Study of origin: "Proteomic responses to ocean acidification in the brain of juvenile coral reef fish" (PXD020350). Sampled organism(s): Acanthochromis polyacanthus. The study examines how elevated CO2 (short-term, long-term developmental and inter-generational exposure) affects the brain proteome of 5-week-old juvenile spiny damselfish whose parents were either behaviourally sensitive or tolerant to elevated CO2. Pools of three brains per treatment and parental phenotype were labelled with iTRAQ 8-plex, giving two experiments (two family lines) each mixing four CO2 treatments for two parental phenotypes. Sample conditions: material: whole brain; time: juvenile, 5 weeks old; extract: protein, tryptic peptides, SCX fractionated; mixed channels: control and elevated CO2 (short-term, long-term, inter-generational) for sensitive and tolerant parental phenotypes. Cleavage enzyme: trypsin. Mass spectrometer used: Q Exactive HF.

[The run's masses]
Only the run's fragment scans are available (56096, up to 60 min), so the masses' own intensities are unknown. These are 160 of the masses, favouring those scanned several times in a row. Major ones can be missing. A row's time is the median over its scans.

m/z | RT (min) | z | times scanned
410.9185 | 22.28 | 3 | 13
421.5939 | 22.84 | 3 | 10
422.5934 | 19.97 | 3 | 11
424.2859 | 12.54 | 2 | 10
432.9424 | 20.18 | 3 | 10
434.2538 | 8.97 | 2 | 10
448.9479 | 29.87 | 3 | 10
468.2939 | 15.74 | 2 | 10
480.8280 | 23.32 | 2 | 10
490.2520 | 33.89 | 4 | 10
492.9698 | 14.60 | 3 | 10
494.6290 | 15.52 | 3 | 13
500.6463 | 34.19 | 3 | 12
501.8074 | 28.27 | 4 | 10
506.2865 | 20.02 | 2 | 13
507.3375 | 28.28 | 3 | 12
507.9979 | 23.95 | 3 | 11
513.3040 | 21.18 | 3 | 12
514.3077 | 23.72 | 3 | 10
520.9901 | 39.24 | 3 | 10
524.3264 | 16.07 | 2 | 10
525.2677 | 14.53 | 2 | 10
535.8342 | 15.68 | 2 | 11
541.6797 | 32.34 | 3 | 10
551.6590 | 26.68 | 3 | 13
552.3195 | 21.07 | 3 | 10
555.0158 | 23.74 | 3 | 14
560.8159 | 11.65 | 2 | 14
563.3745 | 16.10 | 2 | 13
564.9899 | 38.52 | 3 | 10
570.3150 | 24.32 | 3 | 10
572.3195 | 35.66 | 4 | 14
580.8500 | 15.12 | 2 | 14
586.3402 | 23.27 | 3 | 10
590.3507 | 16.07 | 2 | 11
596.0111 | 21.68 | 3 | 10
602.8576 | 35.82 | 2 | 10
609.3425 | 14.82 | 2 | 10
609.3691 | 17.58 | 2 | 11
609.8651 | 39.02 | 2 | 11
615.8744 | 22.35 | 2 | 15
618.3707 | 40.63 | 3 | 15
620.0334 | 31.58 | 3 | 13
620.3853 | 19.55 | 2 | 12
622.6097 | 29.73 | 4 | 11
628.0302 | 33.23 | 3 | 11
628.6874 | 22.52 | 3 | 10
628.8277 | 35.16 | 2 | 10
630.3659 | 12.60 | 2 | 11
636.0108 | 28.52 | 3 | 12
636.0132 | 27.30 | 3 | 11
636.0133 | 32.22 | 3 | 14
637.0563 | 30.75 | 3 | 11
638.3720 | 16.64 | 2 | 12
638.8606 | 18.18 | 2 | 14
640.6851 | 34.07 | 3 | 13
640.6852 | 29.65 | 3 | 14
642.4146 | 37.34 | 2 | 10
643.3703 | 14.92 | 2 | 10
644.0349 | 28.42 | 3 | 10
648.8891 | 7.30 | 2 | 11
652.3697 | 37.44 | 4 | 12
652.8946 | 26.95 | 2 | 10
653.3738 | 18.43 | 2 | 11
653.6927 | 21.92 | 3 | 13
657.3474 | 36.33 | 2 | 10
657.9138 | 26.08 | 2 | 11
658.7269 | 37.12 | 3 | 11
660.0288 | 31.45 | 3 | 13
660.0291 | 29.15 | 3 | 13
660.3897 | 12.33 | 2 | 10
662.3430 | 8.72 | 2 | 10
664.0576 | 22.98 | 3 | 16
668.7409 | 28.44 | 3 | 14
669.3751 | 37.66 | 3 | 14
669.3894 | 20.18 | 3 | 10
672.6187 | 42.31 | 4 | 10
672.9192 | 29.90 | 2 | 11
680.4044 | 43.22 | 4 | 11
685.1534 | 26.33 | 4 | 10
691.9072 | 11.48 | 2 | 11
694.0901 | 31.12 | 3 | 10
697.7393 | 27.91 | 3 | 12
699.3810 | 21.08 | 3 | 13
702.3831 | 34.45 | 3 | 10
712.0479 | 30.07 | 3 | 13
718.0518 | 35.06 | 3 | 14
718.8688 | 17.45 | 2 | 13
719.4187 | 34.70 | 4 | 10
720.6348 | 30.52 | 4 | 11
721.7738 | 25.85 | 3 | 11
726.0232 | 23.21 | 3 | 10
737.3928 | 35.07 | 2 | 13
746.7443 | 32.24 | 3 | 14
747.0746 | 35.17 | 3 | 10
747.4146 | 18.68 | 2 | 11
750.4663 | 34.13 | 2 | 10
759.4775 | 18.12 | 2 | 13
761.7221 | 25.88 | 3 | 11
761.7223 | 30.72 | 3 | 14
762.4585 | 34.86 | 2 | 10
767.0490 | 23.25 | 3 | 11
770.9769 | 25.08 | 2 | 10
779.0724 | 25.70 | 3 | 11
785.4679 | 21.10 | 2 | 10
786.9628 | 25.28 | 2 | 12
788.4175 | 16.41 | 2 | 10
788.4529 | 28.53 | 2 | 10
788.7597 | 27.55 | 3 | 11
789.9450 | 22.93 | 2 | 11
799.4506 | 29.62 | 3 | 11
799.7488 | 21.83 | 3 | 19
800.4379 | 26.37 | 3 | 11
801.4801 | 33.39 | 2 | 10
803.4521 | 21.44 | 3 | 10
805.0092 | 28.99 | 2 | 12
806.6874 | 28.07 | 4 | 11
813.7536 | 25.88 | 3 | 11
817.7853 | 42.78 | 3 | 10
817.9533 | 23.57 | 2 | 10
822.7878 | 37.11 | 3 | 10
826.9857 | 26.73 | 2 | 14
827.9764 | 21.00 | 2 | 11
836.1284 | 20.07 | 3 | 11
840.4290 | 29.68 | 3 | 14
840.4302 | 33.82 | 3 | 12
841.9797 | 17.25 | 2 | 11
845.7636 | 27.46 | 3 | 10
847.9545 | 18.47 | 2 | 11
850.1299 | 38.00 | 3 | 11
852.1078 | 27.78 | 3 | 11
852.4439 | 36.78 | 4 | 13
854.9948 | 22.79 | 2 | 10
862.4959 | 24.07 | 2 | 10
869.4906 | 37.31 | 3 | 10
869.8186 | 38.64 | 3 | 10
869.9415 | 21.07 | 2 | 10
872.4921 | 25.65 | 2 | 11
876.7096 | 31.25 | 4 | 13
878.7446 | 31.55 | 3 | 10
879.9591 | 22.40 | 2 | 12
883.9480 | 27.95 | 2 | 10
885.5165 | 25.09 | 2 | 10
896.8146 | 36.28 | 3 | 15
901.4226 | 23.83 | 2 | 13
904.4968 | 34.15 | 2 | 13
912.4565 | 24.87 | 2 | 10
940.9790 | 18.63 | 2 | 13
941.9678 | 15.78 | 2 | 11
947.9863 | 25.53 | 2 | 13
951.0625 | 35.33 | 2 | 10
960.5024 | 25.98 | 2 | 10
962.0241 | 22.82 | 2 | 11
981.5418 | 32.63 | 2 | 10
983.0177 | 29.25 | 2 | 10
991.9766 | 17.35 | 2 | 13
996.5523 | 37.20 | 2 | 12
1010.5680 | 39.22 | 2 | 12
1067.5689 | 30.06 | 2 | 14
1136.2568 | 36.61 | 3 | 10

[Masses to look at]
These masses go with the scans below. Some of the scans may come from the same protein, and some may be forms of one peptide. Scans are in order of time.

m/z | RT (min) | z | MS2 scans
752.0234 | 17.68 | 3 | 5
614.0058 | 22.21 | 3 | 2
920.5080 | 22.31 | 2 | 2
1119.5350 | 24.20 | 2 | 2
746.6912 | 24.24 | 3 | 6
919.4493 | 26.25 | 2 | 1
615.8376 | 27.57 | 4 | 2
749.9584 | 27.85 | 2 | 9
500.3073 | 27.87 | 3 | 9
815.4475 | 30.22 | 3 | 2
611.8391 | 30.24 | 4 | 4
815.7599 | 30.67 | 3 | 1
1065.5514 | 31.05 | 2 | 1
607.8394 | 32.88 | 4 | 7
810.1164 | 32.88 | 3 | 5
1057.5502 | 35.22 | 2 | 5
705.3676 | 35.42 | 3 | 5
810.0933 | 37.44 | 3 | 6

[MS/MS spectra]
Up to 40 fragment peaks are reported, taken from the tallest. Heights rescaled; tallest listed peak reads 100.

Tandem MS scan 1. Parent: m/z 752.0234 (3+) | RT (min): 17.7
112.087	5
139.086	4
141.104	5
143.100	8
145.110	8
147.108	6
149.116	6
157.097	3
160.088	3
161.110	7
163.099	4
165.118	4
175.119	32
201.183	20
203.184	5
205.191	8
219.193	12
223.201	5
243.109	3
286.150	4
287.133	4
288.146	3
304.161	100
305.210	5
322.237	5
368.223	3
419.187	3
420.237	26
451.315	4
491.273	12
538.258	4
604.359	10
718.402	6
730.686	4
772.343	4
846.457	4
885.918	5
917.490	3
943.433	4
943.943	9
Interpretation: (itraq8)-DALNQAM(ox)DEELERDER
Reliability: firm, 99%
From: Pyruvate dehydrogenase E1 component subunit beta (A0A3Q1G485)
Ion assignments: 175.119 -> y1, 304.161 -> y2, 419.187 -> y3, 288.146 -> y4^2, 538.258 -> y8^2, 420.237 -> b1, 491.273 -> b2, 604.359 -> b3, 718.402 -> b4, 846.457 -> b5, 917.490 -> b6, 286.150 -> y2-18, 287.133 -> y2-17, 730.686 -> precursor-64^3, 243.109 -> internal-NQ, 112.087 -> imm. R-17, 305.210 -> cleaved tag

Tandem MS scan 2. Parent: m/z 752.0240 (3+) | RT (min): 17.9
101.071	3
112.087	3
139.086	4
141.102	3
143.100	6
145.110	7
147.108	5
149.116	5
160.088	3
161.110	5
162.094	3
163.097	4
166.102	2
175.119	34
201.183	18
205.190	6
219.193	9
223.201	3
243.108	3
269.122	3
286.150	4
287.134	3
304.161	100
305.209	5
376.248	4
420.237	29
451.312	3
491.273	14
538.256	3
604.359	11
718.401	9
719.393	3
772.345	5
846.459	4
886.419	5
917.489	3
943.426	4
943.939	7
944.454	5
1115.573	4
The same precursor as scan 1 and at about the same time. The peaks in common include that scan's b2, b3, b4, b5, b6, y1, y2 and y8^2.
Interpretation: (itraq8)-DALNQAM(ox)DEELERDER
Reliability: firm, 99%
From: Pyruvate dehydrogenase E1 component subunit beta (A0A3Q1G485)
Ion assignments: 175.119 -> y1, 304.161 -> y2, 538.256 -> y8^2, 420.237 -> b1, 491.273 -> b2, 604.359 -> b3, 718.401 -> b4, 846.459 -> b5, 917.489 -> b6, 286.150 -> y2-18, 287.134 -> y2-17, 243.108 -> internal-NQ, 101.071 -> imm. Q, 112.087 -> imm. R-17, 305.209 -> cleaved tag

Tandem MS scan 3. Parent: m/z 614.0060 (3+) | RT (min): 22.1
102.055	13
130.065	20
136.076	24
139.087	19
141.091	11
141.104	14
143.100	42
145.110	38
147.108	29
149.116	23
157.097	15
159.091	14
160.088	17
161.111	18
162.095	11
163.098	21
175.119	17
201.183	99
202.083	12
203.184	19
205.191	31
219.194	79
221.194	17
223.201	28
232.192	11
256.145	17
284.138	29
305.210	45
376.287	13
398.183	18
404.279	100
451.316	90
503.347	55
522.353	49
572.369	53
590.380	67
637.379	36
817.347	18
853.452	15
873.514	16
Interpretation: (itraq8)-VVSPWNSEDAK(itraq8)
Reliability: firm, 99%
From: Pyruvate dehydrogenase E1 component subunit beta (A0A3Q1G485)
Ion assignments: 451.316 -> y1, 522.353 -> y2, 637.379 -> y3, 853.452 -> y5, 404.279 -> b1, 503.347 -> b2, 590.380 -> b3, 873.514 -> b5, 572.369 -> b3-18, 376.287 -> a1, 202.083 -> internal-NS, 256.145 -> internal-PW-28, 284.138 -> internal-PW, 398.183 -> internal-PWN, 102.055 -> imm. E, 159.091 -> imm. W, 305.210 -> cleaved tag

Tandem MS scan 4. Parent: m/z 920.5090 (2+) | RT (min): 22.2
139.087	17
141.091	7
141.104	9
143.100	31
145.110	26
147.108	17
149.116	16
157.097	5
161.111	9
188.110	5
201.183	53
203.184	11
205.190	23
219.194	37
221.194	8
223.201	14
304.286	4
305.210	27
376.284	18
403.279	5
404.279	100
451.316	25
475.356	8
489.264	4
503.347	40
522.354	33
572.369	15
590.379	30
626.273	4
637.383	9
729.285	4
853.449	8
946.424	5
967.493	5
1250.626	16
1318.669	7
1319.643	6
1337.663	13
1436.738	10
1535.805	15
Same neutral mass as scan 3, at another charge and at about the same time. Shared peaks include that scan's b1, b2, b3, y1, y2, y3 and y5.
Interpretation: (itraq8)-VVSPWNSEDAK(itraq8)
Reliability: firm, 99%
From: Pyruvate dehydrogenase E1 component subunit beta (A0A3Q1G485)
Ion assignments: 451.316 -> y1, 522.354 -> y2, 637.383 -> y3, 853.449 -> y5, 967.493 -> y6, 1250.626 -> y8, 1337.663 -> y9, 1436.738 -> y10, 404.279 -> b1, 503.347 -> b2, 590.379 -> b3, 1318.669 -> b9, 1319.643 -> y9-18, 572.369 -> b3-18, 376.284 -> a1, 475.356 -> a2, 729.285 -> internal-PWNSED, 305.210 -> cleaved tag

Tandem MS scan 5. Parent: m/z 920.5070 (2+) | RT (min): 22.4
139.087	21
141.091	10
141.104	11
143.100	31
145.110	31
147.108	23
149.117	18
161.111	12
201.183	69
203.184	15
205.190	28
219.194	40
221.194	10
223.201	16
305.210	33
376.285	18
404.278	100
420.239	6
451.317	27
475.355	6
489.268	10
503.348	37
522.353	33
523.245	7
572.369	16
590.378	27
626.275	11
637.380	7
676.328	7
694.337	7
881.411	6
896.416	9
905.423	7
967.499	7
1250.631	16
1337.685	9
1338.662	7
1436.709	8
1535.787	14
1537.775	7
The same neutral mass as scan 3, at another charge and at about the same time. The peaks in common include that scan's b1, b2, b3, y1, y2 and y3.
Interpretation: (itraq8)-VVSPWNSEDAK(itraq8)
Reliability: firm, 99%
From: Pyruvate dehydrogenase E1 component subunit beta (A0A3Q1G485)
Ion assignments: 451.317 -> y1, 522.353 -> y2, 637.380 -> y3, 967.499 -> y6, 1250.631 -> y8, 1436.709 -> y10, 404.278 -> b1, 503.348 -> b2, 590.378 -> b3, 572.369 -> b3-18, 376.285 -> a1, 475.355 -> a2, 305.210 -> cleaved tag

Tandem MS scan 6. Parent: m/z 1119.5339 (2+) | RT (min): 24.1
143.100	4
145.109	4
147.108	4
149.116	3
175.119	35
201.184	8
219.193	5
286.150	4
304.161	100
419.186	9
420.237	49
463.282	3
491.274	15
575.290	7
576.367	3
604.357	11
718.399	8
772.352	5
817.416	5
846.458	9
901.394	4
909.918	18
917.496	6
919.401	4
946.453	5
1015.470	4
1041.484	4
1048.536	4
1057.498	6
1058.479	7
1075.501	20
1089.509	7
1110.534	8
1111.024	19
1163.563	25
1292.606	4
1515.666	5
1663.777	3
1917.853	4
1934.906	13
Relative to scan 1, the neutral mass is about 16.00 Da lighter. The peaks in common include scan 1's b2, b3, b4, b5, b6, y1, y2 and y3.
Interpretation: (itraq8)-DALNQAMDEELERDER
Reliability: firm, 99%
From: Pyruvate dehydrogenase E1 component subunit beta (A0A3Q1G485)
Ion assignments: 175.119 -> y1, 304.161 -> y2, 419.186 -> y3, 575.290 -> y4, 817.416 -> y6, 946.453 -> y7, 1075.501 -> y8, 909.918 -> y15^2, 420.237 -> b1, 491.274 -> b2, 604.357 -> b3, 718.399 -> b4, 846.458 -> b5, 917.496 -> b6, 1048.536 -> b7, 1163.563 -> b8, 1292.606 -> b9, 1663.777 -> b12, 1934.906 -> b14, 286.150 -> y2-18, 1057.498 -> y8-18, 1058.479 -> y8-17, 901.394 -> y15-17^2, 1917.853 -> b14-17, 463.282 -> a2, 576.367 -> a3, 1110.534 -> precursor-18^2, 1111.024 -> precursor-17^2

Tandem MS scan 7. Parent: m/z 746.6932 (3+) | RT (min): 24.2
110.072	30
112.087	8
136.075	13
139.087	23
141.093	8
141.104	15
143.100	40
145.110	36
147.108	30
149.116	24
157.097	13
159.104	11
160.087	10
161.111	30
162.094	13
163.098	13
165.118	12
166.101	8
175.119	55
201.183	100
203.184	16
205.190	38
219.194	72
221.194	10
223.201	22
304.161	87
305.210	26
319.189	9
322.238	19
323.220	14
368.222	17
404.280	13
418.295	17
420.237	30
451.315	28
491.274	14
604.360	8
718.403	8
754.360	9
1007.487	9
Same neutral mass as scan 6, at another charge and at about the same time. Shared peaks include that scan's b1, b2, b3, b4, y1 and y2.
Interpretation: (itraq8)-DALNQAMDEELERDER
Reliability: good, 90%
From: Pyruvate dehydrogenase E1 component subunit beta (A0A3Q1G485)
Ion assignments: 175.119 -> y1, 304.161 -> y2, 420.237 -> b1, 491.274 -> b2, 604.360 -> b3, 718.403 -> b4, 112.087 -> imm. R-17, 305.210 -> cleaved tag

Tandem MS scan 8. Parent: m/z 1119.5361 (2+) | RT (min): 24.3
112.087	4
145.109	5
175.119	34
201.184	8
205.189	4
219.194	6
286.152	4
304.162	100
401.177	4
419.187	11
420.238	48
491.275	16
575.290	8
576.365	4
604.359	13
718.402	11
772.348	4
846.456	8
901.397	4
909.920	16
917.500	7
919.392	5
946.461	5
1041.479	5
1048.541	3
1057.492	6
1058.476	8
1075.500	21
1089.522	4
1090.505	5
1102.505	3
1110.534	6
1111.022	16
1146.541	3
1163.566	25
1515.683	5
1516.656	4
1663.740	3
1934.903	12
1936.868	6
Same neutral mass as scan 7, in a different charge state and at about the same time. Shared peaks include that scan's b1, b2, b3, b4, y1 and y2.
Interpretation: (itraq8)-DALNQAMDEELERDER
Reliability: firm, 99%
From: Pyruvate dehydrogenase E1 component subunit beta (A0A3Q1G485)
Ion assignments: 175.119 -> y1, 304.162 -> y2, 419.187 -> y3, 575.290 -> y4, 946.461 -> y7, 1075.500 -> y8, 909.920 -> y15^2, 420.238 -> b1, 491.275 -> b2, 604.359 -> b3, 718.402 -> b4, 846.456 -> b5, 917.500 -> b6, 1048.541 -> b7, 1163.566 -> b8, 1934.903 -> b14, 286.152 -> y2-18, 401.177 -> y3-18, 1057.492 -> y8-18, 1058.476 -> y8-17, 901.397 -> y15-17^2, 1146.541 -> b8-17, 576.365 -> a3, 1110.534 -> precursor-18^2, 1111.022 -> precursor-17^2, 112.087 -> imm. R-17

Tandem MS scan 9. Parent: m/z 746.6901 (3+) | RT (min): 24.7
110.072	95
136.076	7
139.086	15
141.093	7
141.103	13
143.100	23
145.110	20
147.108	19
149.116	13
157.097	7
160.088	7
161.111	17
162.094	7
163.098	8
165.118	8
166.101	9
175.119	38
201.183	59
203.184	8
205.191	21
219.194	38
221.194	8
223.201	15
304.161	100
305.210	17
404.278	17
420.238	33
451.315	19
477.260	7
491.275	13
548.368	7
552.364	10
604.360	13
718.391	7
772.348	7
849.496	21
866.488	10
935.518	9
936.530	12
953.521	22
The same neutral mass as scan 6, at another charge. Shared peaks include scan 6's b1, b2, b3, y1 and y2.
Interpretation: (itraq8)-DALNQAMDEELERDER
Reliability: good, 90%
From: Pyruvate dehydrogenase E1 component subunit beta (A0A3Q1G485)
Ion assignments: 175.119 -> y1, 304.161 -> y2, 420.238 -> b1, 491.275 -> b2, 604.360 -> b3, 305.210 -> cleaved tag

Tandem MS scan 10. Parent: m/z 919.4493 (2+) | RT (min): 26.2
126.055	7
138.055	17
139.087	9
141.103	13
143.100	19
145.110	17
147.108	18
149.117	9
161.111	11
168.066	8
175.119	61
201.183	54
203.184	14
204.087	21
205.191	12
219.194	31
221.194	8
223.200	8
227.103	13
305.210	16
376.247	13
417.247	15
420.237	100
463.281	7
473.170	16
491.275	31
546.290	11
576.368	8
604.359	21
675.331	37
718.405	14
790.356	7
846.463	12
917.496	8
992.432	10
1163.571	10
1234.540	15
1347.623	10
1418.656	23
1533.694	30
Relative to scan 9, this peptide measures about 400.16 Da lighter. Shared peaks include that scan's b1, b2, b3 and y1.
Interpretation: (itraq8)-DALNQAMDEELER
Reliability: firm, 99%
From: Pyruvate dehydrogenase E1 component subunit beta (A0A3Q1G485)
Ion assignments: 175.119 -> y1, 417.247 -> y3, 546.290 -> y4, 675.331 -> y5, 790.356 -> y6, 992.432 -> y8, 1234.540 -> y10, 1347.623 -> y11, 1418.656 -> y12, 420.237 -> b1, 491.275 -> b2, 604.359 -> b3, 718.405 -> b4, 846.463 -> b5, 917.496 -> b6, 1163.571 -> b8, 463.281 -> a2, 576.368 -> a3

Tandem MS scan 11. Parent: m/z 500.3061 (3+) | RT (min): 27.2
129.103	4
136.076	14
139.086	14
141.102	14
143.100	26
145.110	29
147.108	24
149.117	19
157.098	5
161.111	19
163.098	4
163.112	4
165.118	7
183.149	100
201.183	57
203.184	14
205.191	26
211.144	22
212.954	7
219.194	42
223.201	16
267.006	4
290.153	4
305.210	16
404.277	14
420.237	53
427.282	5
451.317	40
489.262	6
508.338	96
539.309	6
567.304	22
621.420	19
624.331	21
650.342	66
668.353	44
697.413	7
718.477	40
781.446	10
Interpretation: (itraq8)-DFTIPIGK(itraq8)
Reliability: firm, 99%
From: Pyruvate dehydrogenase E1 component subunit beta (A0A3Q1G485)
Ion assignments: 451.317 -> y1, 508.338 -> y2, 621.420 -> y3, 718.477 -> y4, 420.237 -> b1, 567.304 -> b2, 668.353 -> b3, 781.446 -> b4, 650.342 -> b3-18, 539.309 -> a2, 183.149 -> internal-IP-28, 211.144 -> internal-IP, 305.210 -> cleaved tag

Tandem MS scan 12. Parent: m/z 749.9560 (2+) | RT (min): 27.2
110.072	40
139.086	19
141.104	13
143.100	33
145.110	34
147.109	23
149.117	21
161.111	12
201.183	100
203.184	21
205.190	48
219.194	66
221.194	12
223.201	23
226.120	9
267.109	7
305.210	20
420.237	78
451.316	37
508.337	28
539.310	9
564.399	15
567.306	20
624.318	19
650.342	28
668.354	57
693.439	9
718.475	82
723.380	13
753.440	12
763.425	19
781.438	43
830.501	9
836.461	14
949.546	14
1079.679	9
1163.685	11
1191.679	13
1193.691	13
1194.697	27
The same neutral mass as scan 11, at another charge and at about the same time. Recurring here: scan 11's b1, b2, b3, b4, y1, y2 and y4.
Interpretation: (itraq8)-DFTIPIGK(itraq8)
Reliability: firm, 99%
From: Pyruvate dehydrogenase E1 component subunit beta (A0A3Q1G485)
Ion assignments: 451.316 -> y1, 508.337 -> y2, 718.475 -> y4, 1079.679 -> y7, 420.237 -> b1, 567.306 -> b2, 668.354 -> b3, 781.438 -> b4, 650.342 -> b3-18, 763.425 -> b4-18, 539.310 -> a2, 753.440 -> a4, 305.210 -> cleaved tag

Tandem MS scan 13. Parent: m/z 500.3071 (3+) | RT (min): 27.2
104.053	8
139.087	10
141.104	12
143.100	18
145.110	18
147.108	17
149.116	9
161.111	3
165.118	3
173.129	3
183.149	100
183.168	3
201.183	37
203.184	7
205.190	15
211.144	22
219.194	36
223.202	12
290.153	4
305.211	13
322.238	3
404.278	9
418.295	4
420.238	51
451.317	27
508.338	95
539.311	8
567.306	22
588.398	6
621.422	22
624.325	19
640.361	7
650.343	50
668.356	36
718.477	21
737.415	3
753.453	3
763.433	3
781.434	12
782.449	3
Same neutral mass as scan 12, in a different charge state and at about the same time. Shared peaks include scan 12's b1, b2, b3, b4, y1, y2 and y4.
Interpretation: (itraq8)-DFTIPIGK(itraq8)
Reliability: firm, 99%
From: Pyruvate dehydrogenase E1 component subunit beta (A0A3Q1G485)
Ion assignments: 451.317 -> y1, 508.338 -> y2, 621.422 -> y3, 718.477 -> y4, 420.238 -> b1, 567.306 -> b2, 668.356 -> b3, 781.434 -> b4, 650.343 -> b3-18, 763.433 -> b4-18, 539.311 -> a2, 640.361 -> a3, 183.149 -> internal-IP-28, 211.144 -> internal-IP, 305.211 -> cleaved tag

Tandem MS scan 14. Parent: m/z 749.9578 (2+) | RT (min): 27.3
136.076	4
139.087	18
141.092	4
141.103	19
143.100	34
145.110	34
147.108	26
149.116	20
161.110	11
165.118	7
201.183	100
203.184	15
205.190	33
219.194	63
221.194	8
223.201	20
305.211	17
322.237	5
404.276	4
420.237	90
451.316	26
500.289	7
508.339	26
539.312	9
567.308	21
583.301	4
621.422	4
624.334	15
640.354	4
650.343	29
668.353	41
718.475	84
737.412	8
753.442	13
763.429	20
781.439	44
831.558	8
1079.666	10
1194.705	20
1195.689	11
Same neutral mass as scan 13, in a different charge state and at about the same time. Recurring here: scan 13's b1, b2, b3, b4, y1, y2, y3 and y4.
Interpretation: (itraq8)-DFTIPIGK(itraq8)
Reliability: firm, 99%
From: Pyruvate dehydrogenase E1 component subunit beta (A0A3Q1G485)
Ion assignments: 451.316 -> y1, 508.339 -> y2, 621.422 -> y3, 718.475 -> y4, 831.558 -> y5, 1079.666 -> y7, 420.237 -> b1, 567.308 -> b2, 668.353 -> b3, 781.439 -> b4, 650.343 -> b3-18, 763.429 -> b4-18, 539.312 -> a2, 640.354 -> a3, 753.442 -> a4, 305.211 -> cleaved tag

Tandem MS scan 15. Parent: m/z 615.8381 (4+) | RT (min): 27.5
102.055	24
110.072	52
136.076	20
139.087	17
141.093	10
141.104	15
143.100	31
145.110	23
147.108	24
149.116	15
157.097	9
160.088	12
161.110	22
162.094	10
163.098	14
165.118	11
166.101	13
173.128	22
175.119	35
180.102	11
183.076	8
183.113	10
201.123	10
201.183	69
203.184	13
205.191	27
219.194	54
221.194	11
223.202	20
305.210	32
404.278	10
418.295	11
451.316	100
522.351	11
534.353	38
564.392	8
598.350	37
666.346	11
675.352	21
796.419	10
Interpretation: (itraq8)-TIRPM(ox)DVESIEASLM(ox)K(itraq8)
Reliability: good, 90%
From: Pyruvate dehydrogenase E1 component subunit beta (A0A3Q1G485)
Ion assignments: 451.316 -> y1, 598.350 -> y2, 675.352 -> b9^2, 796.419 -> b11^2, 534.353 -> y2-64, 666.346 -> b9-18^2, 102.055 -> imm. E, 305.210 -> cleaved tag

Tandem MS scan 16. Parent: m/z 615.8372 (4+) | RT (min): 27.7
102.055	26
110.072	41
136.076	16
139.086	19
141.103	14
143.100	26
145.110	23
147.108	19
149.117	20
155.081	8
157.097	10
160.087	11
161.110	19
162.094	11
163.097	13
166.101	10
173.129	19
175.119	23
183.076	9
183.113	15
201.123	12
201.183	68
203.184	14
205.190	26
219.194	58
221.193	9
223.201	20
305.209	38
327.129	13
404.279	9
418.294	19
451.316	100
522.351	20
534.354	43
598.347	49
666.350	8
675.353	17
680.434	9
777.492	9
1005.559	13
Same precursor as scan 15 and at about the same time. The peaks in common include that scan's b9^2, y1 and y2.
Interpretation: (itraq8)-TIRPM(ox)DVESIEASLM(ox)K(itraq8)
Reliability: tentative, 60%
From: Pyruvate dehydrogenase E1 component subunit beta (A0A3Q1G485), if the peptide is right
Ion assignments: 451.316 -> y1, 598.347 -> y2, 675.353 -> b9^2, 534.354 -> y2-64, 666.350 -> b9-18^2, 102.055 -> imm. E

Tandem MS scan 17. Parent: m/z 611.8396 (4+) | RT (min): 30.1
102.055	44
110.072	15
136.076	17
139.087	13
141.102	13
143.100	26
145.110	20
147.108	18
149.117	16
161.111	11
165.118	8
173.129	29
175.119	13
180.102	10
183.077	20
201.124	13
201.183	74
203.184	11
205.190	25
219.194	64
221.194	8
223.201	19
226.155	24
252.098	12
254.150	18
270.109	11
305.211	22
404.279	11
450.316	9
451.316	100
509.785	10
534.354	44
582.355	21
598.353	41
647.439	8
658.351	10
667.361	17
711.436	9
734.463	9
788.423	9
Relative to scan 15, the neutral mass is about 15.99 Da lighter. Shared peaks include scan 15's y1 and y2. Shifted by that mass, divided by the ion's charge: scan 15's b9^2 to 667.361, b11^2 to 788.423.
Interpretation: (itraq8)-TIRPMDVESIEASLM(ox)K(itraq8)
Reliability: good, 90%
From: Pyruvate dehydrogenase E1 component subunit beta (A0A3Q1G485)
Ion assignments: 451.316 -> y1, 598.353 -> y2, 711.436 -> y3, 509.785 -> b6^2, 667.361 -> b9^2, 788.423 -> b11^2, 534.354 -> y2-64, 647.439 -> y3-64, 658.351 -> b9-18^2, 102.055 -> imm. E, 305.211 -> cleaved tag

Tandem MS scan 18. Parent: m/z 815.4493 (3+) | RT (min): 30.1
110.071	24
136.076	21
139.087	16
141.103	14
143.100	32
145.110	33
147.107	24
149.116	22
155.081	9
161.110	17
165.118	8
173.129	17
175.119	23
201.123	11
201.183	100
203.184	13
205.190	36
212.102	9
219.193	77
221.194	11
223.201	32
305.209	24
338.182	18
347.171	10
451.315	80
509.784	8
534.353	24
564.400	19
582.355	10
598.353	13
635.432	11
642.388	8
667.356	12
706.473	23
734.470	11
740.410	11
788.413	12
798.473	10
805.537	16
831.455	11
Same neutral mass as scan 17, at another charge and at about the same time. Recurring here: scan 17's b6^2, b9^2, b11^2, y1 and y2.
Interpretation: (itraq8)-TIRPMDVESIEASLM(ox)K(itraq8)
Reliability: good, 90%
From: Pyruvate dehydrogenase E1 component subunit beta (A0A3Q1G485)
Ion assignments: 451.315 -> y1, 598.353 -> y2, 798.473 -> y4, 509.784 -> b6^2, 667.356 -> b9^2, 788.413 -> b11^2, 534.353 -> y2-64, 734.470 -> y4-64, 305.209 -> cleaved tag

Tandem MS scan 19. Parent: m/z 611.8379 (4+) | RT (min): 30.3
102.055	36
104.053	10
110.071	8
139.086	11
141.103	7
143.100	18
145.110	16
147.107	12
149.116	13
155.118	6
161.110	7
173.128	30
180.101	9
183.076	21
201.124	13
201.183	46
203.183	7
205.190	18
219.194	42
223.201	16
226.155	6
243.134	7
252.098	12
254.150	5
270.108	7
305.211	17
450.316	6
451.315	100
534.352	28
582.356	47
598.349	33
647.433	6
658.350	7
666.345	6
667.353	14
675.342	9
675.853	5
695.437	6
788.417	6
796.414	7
Against scan 15, this peptide measures about 16.00 Da lighter. The peaks in common include scan 15's b11^2 and y1. Moved by the same mass: that scan's y2 to 582.356.
Interpretation: (itraq8)-TIRPM(ox)DVESIEASLMK(itraq8)
Reliability: fair, 70%
Competing matches: (itraq8)-TIRPMDVESIEASLM(ox)K(itraq8) [speculative, 20%]
From: Pyruvate dehydrogenase E1 component subunit beta (A0A3Q1G485)
Ion assignments, taking the likeliest candidate: 451.315 -> y1, 582.356 -> y2, 695.437 -> y3, 796.414 -> b11^2, 666.345 -> b9-18^2, 102.055 -> imm. E, 104.053 -> imm. M, 305.211 -> cleaved tag

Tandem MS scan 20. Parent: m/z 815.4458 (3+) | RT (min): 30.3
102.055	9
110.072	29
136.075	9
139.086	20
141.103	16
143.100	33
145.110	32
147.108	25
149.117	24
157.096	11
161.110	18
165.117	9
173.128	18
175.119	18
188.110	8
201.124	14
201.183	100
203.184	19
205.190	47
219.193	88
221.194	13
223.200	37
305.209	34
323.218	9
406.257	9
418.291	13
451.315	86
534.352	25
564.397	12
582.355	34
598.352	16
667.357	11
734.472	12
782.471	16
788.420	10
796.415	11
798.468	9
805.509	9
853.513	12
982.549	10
Against scan 15, the neutral mass is about 16.01 Da lighter. Shared peaks include that scan's b11^2 and y1. Moved by the same mass: scan 15's y2 to 582.355.
Interpretation: (itraq8)-TIRPM(ox)DVESIEASLMK(itraq8)
Reliability: good, 85%
From: Pyruvate dehydrogenase E1 component subunit beta (A0A3Q1G485)
Ion assignments: 451.315 -> y1, 582.355 -> y2, 782.471 -> y4, 853.513 -> y5, 982.549 -> y6, 406.257 -> b1, 796.415 -> b11^2, 102.055 -> imm. E, 305.209 -> cleaved tag

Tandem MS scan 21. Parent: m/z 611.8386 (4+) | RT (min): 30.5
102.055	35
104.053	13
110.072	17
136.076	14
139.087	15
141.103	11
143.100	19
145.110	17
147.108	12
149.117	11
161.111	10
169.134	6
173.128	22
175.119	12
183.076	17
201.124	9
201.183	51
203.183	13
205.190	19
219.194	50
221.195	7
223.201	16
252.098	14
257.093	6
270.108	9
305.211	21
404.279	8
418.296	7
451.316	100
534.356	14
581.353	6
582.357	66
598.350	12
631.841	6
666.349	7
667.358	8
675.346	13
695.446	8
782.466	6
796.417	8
The same neutral mass as scan 20, in a different charge state and at about the same time. The peaks in common include that scan's b11^2, y1, y2 and y4.
Interpretation: (itraq8)-TIRPM(ox)DVESIEASLMK(itraq8)
Reliability: good, 90%
From: Pyruvate dehydrogenase E1 component subunit beta (A0A3Q1G485)
Ion assignments: 451.316 -> y1, 582.357 -> y2, 695.446 -> y3, 782.466 -> y4, 631.841 -> b8^2, 675.346 -> b9^2, 796.417 -> b11^2, 666.349 -> b9-18^2, 102.055 -> imm. E, 104.053 -> imm. M, 305.211 -> cleaved tag

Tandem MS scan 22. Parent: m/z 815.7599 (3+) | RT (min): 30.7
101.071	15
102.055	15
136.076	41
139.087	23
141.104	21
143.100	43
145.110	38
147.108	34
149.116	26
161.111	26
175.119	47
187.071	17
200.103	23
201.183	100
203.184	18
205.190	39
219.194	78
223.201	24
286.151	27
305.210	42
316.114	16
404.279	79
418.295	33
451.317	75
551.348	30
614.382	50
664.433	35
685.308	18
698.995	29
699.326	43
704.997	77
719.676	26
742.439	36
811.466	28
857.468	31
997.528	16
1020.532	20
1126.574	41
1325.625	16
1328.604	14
Interpretation: (itraq8)-VFLM(ox)GEEVAQYDGAYK(itraq8) picked at isotope +1
Reliability: firm, 98%
From: Pyruvate dehydrogenase E1 component subunit beta (A0A3Q1G485)
Ion assignments: 451.317 -> y1, 614.382 -> y2, 742.439 -> y4, 857.468 -> y5, 1020.532 -> y6, 404.279 -> b1, 551.348 -> b2, 664.433 -> b3, 811.466 -> b4, 997.528 -> b6, 1126.574 -> b7, 316.114 -> internal-GEE, 101.071 -> imm. Q, 102.055 -> imm. E, 136.076 -> imm. Y, 305.210 -> cleaved tag

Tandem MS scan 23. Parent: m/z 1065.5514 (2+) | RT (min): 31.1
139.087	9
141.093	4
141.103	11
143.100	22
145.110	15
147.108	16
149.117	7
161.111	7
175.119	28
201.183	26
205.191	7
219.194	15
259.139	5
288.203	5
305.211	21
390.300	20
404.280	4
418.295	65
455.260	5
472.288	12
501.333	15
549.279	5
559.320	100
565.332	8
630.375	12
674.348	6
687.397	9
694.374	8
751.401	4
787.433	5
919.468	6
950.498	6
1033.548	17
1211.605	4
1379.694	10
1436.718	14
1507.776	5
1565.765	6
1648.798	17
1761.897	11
Interpretation: (itraq8)-IM(ox)EGPAFNYLDSPVTR
Reliability: good, 90%
From: Pyruvate dehydrogenase E1 component subunit beta (A0A3Q1G485)
Ion assignments: 175.119 -> y1, 472.288 -> y4, 559.320 -> y5, 674.348 -> y6, 787.433 -> y7, 950.498 -> y8, 1211.605 -> y10, 1379.694 -> y12, 1436.718 -> y13, 1565.765 -> y14, 418.295 -> b1, 565.332 -> b2, 694.374 -> b3, 751.401 -> b4, 259.139 -> y2-17, 455.260 -> y4-17, 1648.798 -> y15-64, 501.333 -> b2-64, 630.375 -> b3-64, 687.397 -> b4-64, 1507.776 -> b11-64, 390.300 -> a1, 1033.548 -> precursor-64^2, 305.211 -> cleaved tag

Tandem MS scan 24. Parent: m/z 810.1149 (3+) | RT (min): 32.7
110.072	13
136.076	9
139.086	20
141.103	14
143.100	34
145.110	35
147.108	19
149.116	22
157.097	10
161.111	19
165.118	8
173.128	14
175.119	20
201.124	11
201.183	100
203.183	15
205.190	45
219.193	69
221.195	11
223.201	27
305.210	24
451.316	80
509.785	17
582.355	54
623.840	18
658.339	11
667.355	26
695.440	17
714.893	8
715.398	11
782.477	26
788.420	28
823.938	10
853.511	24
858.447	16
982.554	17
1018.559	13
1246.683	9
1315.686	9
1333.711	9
Against scan 20, this peptide measures about 15.99 Da lighter. The peaks in common include that scan's y1, y2, y4, y5 and y6. Moved by the same mass, divided by the ion's charge: scan 20's b11^2 to 788.420.
Interpretation: (itraq8)-TIRPMDVESIEASLMK(itraq8)
Reliability: firm, 99%
From: Pyruvate dehydrogenase E1 component subunit beta (A0A3Q1G485)
Ion assignments: 451.316 -> y1, 582.355 -> y2, 695.440 -> y3, 782.477 -> y4, 853.511 -> y5, 982.554 -> y6, 1018.559 -> b6, 509.785 -> b6^2, 1246.683 -> b8, 623.840 -> b8^2, 1333.711 -> b9, 667.355 -> b9^2, 788.420 -> b11^2, 823.938 -> b12^2, 1315.686 -> b9-18, 714.893 -> b10-18^2, 858.447 -> b13-18^2, 173.128 -> internal-SI-28, 201.124 -> internal-SI, 305.210 -> cleaved tag, 715.398 -> b10-18^2 M+1

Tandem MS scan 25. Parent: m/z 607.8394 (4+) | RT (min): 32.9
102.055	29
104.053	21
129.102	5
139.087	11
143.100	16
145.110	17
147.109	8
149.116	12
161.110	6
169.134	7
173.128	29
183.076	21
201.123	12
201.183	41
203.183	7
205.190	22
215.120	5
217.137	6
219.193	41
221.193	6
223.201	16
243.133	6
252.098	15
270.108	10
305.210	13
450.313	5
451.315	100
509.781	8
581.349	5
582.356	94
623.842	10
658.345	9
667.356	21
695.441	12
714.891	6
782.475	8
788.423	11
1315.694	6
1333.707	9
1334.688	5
The same neutral mass as scan 24, in a different charge state and at about the same time. Shared peaks include that scan's b8^2, b9, b9^2, b11^2, y1, y2, y3 and y4.
Interpretation: (itraq8)-TIRPMDVESIEASLMK(itraq8)
Reliability: firm, 99%
From: Pyruvate dehydrogenase E1 component subunit beta (A0A3Q1G485)
Ion assignments: 451.315 -> y1, 582.356 -> y2, 695.441 -> y3, 782.475 -> y4, 509.781 -> b6^2, 623.842 -> b8^2, 1333.707 -> b9, 667.356 -> b9^2, 788.423 -> b11^2, 1315.694 -> b9-18, 658.345 -> b9-18^2, 714.891 -> b10-18^2, 173.128 -> internal-SI-28, 201.123 -> internal-SI, 243.133 -> internal-IE, 102.055 -> imm. E, 104.053 -> imm. M, 305.210 -> cleaved tag

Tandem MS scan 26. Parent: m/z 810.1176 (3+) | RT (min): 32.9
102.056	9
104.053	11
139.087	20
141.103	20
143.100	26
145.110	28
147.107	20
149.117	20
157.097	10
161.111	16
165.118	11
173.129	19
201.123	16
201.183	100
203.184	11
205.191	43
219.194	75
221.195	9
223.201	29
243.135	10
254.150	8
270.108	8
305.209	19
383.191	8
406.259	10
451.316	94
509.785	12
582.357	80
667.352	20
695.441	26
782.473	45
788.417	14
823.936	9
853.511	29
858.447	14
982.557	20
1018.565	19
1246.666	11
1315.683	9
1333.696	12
Same neutral mass as scan 25, in a different charge state and at about the same time. The peaks in common include that scan's b6^2, b9, b9^2, b11^2, y1, y2, y3 and y4.
Interpretation: (itraq8)-TIRPMDVESIEASLMK(itraq8)
Reliability: firm, 99%
From: Pyruvate dehydrogenase E1 component subunit beta (A0A3Q1G485)
Ion assignments: 451.316 -> y1, 582.357 -> y2, 695.441 -> y3, 782.473 -> y4, 853.511 -> y5, 982.557 -> y6, 406.259 -> b1, 1018.565 -> b6, 509.785 -> b6^2, 1246.666 -> b8, 1333.696 -> b9, 667.352 -> b9^2, 788.417 -> b11^2, 823.936 -> b12^2, 1315.683 -> b9-18, 858.447 -> b13-18^2, 173.129 -> internal-SI-28, 201.123 -> internal-SI, 243.135 -> internal-IE, 102.056 -> imm. E, 104.053 -> imm. M, 305.209 -> cleaved tag

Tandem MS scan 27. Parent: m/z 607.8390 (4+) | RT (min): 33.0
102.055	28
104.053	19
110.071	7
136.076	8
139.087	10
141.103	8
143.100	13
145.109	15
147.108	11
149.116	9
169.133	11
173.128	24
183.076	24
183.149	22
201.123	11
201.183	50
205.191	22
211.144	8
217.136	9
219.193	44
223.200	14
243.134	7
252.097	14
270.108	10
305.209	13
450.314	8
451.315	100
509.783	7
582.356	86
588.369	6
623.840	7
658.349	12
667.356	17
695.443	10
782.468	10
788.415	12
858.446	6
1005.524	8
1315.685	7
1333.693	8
Same precursor as scan 25 and at about the same time. Recurring here: scan 25's b8^2, b9, b9^2, b11^2, y1, y2, y3 and y4.
Interpretation: (itraq8)-TIRPMDVESIEASLMK(itraq8)
Reliability: firm, 99%
From: Pyruvate dehydrogenase E1 component subunit beta (A0A3Q1G485)
Ion assignments: 451.315 -> y1, 582.356 -> y2, 695.443 -> y3, 782.468 -> y4, 509.783 -> b6^2, 623.840 -> b8^2, 1333.693 -> b9, 667.356 -> b9^2, 788.415 -> b11^2, 1315.685 -> b9-18, 658.349 -> b9-18^2, 858.446 -> b13-18^2, 173.128 -> internal-SI-28, 201.123 -> internal-SI, 243.134 -> internal-IE, 102.055 -> imm. E, 104.053 -> imm. M, 305.209 -> cleaved tag

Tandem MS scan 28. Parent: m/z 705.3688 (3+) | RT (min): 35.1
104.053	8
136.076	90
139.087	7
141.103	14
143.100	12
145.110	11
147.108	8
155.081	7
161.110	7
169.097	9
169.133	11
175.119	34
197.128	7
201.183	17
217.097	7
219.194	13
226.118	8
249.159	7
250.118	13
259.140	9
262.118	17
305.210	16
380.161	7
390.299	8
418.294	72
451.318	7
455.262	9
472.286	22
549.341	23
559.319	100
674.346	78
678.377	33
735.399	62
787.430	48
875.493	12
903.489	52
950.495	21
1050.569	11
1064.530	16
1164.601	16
Compared with scan 23, this peptide measures about 16.00 Da lighter. The peaks in common include that scan's b1, y1, y4, y5, y6, y7 and y8. Shifted by that mass: scan 23's b2 to 549.341, b3 to 678.377, b4 to 735.399.
Interpretation: (itraq8)-IMEGPAFNYLDSPVTR
Reliability: firm, 99%
From: Pyruvate dehydrogenase E1 component subunit beta (A0A3Q1G485)
Ion assignments: 175.119 -> y1, 472.286 -> y4, 559.319 -> y5, 674.346 -> y6, 787.430 -> y7, 950.495 -> y8, 1064.530 -> y9, 418.294 -> b1, 549.341 -> b2, 678.377 -> b3, 735.399 -> b4, 903.489 -> b6, 1050.569 -> b7, 1164.601 -> b8, 259.140 -> y2-17, 455.262 -> y4-17, 390.299 -> a1, 875.493 -> a6, 141.103 -> internal-PA-28, 155.081 -> internal-GP, 169.097 -> internal-PA, 169.133 -> internal-PV-28, 197.128 -> internal-PV, 226.118 -> internal-GPA, 262.118 -> internal-FN, 104.053 -> imm. M, 136.076 -> imm. Y, 305.210 -> cleaved tag

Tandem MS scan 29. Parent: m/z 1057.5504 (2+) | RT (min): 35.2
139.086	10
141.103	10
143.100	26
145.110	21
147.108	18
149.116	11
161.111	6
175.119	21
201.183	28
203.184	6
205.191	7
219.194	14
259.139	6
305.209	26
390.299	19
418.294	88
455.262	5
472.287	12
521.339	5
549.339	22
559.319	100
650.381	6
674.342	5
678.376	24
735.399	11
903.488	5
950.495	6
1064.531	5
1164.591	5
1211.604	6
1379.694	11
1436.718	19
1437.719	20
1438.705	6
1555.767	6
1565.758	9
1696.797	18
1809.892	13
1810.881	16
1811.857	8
Same neutral mass as scan 28, in a different charge state and at about the same time. Shared peaks include scan 28's b6, b8, y1, y4, y5, y6, y8 and y9.
Interpretation: (itraq8)-IMEGPAFNYLDSPVTR
Reliability: firm, 99%
From: Pyruvate dehydrogenase E1 component subunit beta (A0A3Q1G485)
Ion assignments: 175.119 -> y1, 472.287 -> y4, 559.319 -> y5, 674.342 -> y6, 950.495 -> y8, 1064.531 -> y9, 1211.604 -> y10, 1379.694 -> y12, 1436.718 -> y13, 1565.758 -> y14, 1696.797 -> y15, 418.294 -> b1, 549.339 -> b2, 678.376 -> b3, 735.399 -> b4, 903.488 -> b6, 1164.591 -> b8, 1555.767 -> b11, 259.139 -> y2-17, 455.262 -> y4-17, 390.299 -> a1, 521.339 -> a2, 650.381 -> a3, 305.209 -> cleaved tag, 1437.719 -> y13 M+1

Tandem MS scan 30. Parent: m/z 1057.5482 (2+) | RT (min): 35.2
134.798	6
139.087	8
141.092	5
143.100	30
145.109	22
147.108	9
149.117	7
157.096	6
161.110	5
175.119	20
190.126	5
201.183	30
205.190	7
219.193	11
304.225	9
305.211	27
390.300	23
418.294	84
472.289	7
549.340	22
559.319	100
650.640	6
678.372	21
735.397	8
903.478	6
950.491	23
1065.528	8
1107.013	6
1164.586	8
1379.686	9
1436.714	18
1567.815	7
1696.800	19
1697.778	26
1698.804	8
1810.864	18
Same neutral mass as scan 28, in a different charge state and at about the same time. Recurring here: that scan's b3, b4, b6, b8, y1, y4, y5 and y8.
Interpretation: (itraq8)-IMEGPAFNYLDSPVTR
Reliability: firm, 99%
From: Pyruvate dehydrogenase E1 component subunit beta (A0A3Q1G485)
Ion assignments: 175.119 -> y1, 472.289 -> y4, 559.319 -> y5, 950.491 -> y8, 1379.686 -> y12, 1436.714 -> y13, 1696.800 -> y15, 418.294 -> b1, 549.340 -> b2, 678.372 -> b3, 735.397 -> b4, 903.478 -> b6, 1164.586 -> b8, 390.300 -> a1, 305.211 -> cleaved tag

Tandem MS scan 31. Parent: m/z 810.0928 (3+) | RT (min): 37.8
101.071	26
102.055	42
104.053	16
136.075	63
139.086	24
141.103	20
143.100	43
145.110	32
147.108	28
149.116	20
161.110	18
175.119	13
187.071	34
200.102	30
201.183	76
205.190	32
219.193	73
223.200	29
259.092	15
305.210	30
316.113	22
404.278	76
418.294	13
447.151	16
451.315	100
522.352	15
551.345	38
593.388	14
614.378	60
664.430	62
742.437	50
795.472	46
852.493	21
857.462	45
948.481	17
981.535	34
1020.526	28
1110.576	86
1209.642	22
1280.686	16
Interpretation: (itraq8)-VFLMGEEVAQYDGAYK(itraq8)
Reliability: firm, 99%
From: Pyruvate dehydrogenase E1 component subunit beta (A0A3Q1G485)
Ion assignments: 451.315 -> y1, 614.378 -> y2, 742.437 -> y4, 857.462 -> y5, 1020.526 -> y6, 404.278 -> b1, 551.345 -> b2, 664.430 -> b3, 795.472 -> b4, 852.493 -> b5, 981.535 -> b6, 1110.576 -> b7, 1209.642 -> b8, 1280.686 -> b9, 187.071 -> internal-GE, 200.102 -> internal-AQ, 259.092 -> internal-EE, 316.113 -> internal-GEE, 447.151 -> internal-MGEE, 101.071 -> imm. Q, 102.055 -> imm. E, 104.053 -> imm. M, 136.075 -> imm. Y, 305.210 -> cleaved tag

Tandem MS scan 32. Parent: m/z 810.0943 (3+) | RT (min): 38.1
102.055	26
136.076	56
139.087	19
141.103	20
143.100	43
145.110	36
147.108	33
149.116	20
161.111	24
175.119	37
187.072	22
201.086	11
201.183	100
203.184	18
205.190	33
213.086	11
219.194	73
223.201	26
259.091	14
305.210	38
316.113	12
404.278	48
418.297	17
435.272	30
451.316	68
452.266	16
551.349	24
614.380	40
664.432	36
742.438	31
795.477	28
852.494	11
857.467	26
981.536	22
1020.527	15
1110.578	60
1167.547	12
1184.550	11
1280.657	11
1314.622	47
Same precursor as scan 31 and at about the same time. The peaks in common include scan 31's b5, b6, b7, y1, y2, y4, y5 and y6.
Interpretation: (itraq8)-VFLMGEEVAQYDGAYK(itraq8)
Reliability: firm, 99%
From: Pyruvate dehydrogenase E1 component subunit beta (A0A3Q1G485)
Ion assignments: 451.316 -> y1, 614.380 -> y2, 742.438 -> y4, 857.467 -> y5, 1020.527 -> y6, 404.278 -> b1, 551.349 -> b2, 664.432 -> b3, 795.477 -> b4, 852.494 -> b5, 981.536 -> b6, 1110.578 -> b7, 316.113 -> internal-GEE, 102.055 -> imm. E, 136.076 -> imm. Y, 305.210 -> cleaved tag

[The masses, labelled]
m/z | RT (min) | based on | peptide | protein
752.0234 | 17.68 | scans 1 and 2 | (itraq8)-DALNQAM(ox)DEELERDER | Pyruvate dehydrogenase E1 component subunit beta (A0A3Q1G485)
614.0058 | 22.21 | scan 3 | (itraq8)-VVSPWNSEDAK(itraq8) | Pyruvate dehydrogenase E1 component subunit beta (A0A3Q1G485)
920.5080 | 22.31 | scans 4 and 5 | (itraq8)-VVSPWNSEDAK(itraq8) | Pyruvate dehydrogenase E1 component subunit beta (A0A3Q1G485)
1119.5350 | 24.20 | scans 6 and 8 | (itraq8)-DALNQAMDEELERDER | Pyruvate dehydrogenase E1 component subunit beta (A0A3Q1G485)
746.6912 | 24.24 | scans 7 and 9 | (itraq8)-DALNQAMDEELERDER | Pyruvate dehydrogenase E1 component subunit beta (A0A3Q1G485)
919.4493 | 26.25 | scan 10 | (itraq8)-DALNQAMDEELER | Pyruvate dehydrogenase E1 component subunit beta (A0A3Q1G485)
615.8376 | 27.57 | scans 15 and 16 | (itraq8)-TIRPM(ox)DVESIEASLM(ox)K(itraq8) | Pyruvate dehydrogenase E1 component subunit beta (A0A3Q1G485)
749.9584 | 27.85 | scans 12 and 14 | (itraq8)-DFTIPIGK(itraq8) | Pyruvate dehydrogenase E1 component subunit beta (A0A3Q1G485)
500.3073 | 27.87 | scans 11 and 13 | (itraq8)-DFTIPIGK(itraq8) | Pyruvate dehydrogenase E1 component subunit beta (A0A3Q1G485)
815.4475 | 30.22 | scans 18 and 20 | (itraq8)-TIRPMDVESIEASLM(ox)K(itraq8) | Pyruvate dehydrogenase E1 component subunit beta (A0A3Q1G485)
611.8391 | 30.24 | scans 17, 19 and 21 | (itraq8)-TIRPMDVESIEASLM(ox)K(itraq8) | Pyruvate dehydrogenase E1 component subunit beta (A0A3Q1G485)
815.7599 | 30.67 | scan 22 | (itraq8)-VFLM(ox)GEEVAQYDGAYK(itraq8) picked at isotope +1 | Pyruvate dehydrogenase E1 component subunit beta (A0A3Q1G485)
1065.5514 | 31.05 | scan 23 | (itraq8)-IM(ox)EGPAFNYLDSPVTR | Pyruvate dehydrogenase E1 component subunit beta (A0A3Q1G485)
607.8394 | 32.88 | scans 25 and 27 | (itraq8)-TIRPMDVESIEASLMK(itraq8) | Pyruvate dehydrogenase E1 component subunit beta (A0A3Q1G485)
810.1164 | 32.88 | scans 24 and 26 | (itraq8)-TIRPMDVESIEASLMK(itraq8) | Pyruvate dehydrogenase E1 component subunit beta (A0A3Q1G485)
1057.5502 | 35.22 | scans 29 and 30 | (itraq8)-IMEGPAFNYLDSPVTR | Pyruvate dehydrogenase E1 component subunit beta (A0A3Q1G485)
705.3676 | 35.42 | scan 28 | (itraq8)-IMEGPAFNYLDSPVTR | Pyruvate dehydrogenase E1 component subunit beta (A0A3Q1G485)
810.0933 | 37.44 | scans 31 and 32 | (itraq8)-VFLMGEEVAQYDGAYK(itraq8) | Pyruvate dehydrogenase E1 component subunit beta (A0A3Q1G485)

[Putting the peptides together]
- Scans 1, 2, 3, 4, 5, 6, 7, 8, 9, 10, 11, 12, 13, 14, 15, 17, 18, 19, 20, 21, 22, 23, 24, 25, 26, 27, 28, 29, 30, 31 and 32: 7 peptides of Pyruvate dehydrogenase E1 component subunit beta (A0A3Q1G485). These scans cover residues 38-69, 175-185, 221-228, 271-286 and 310-325 of its 360 residues. Scan 16 may belong here too.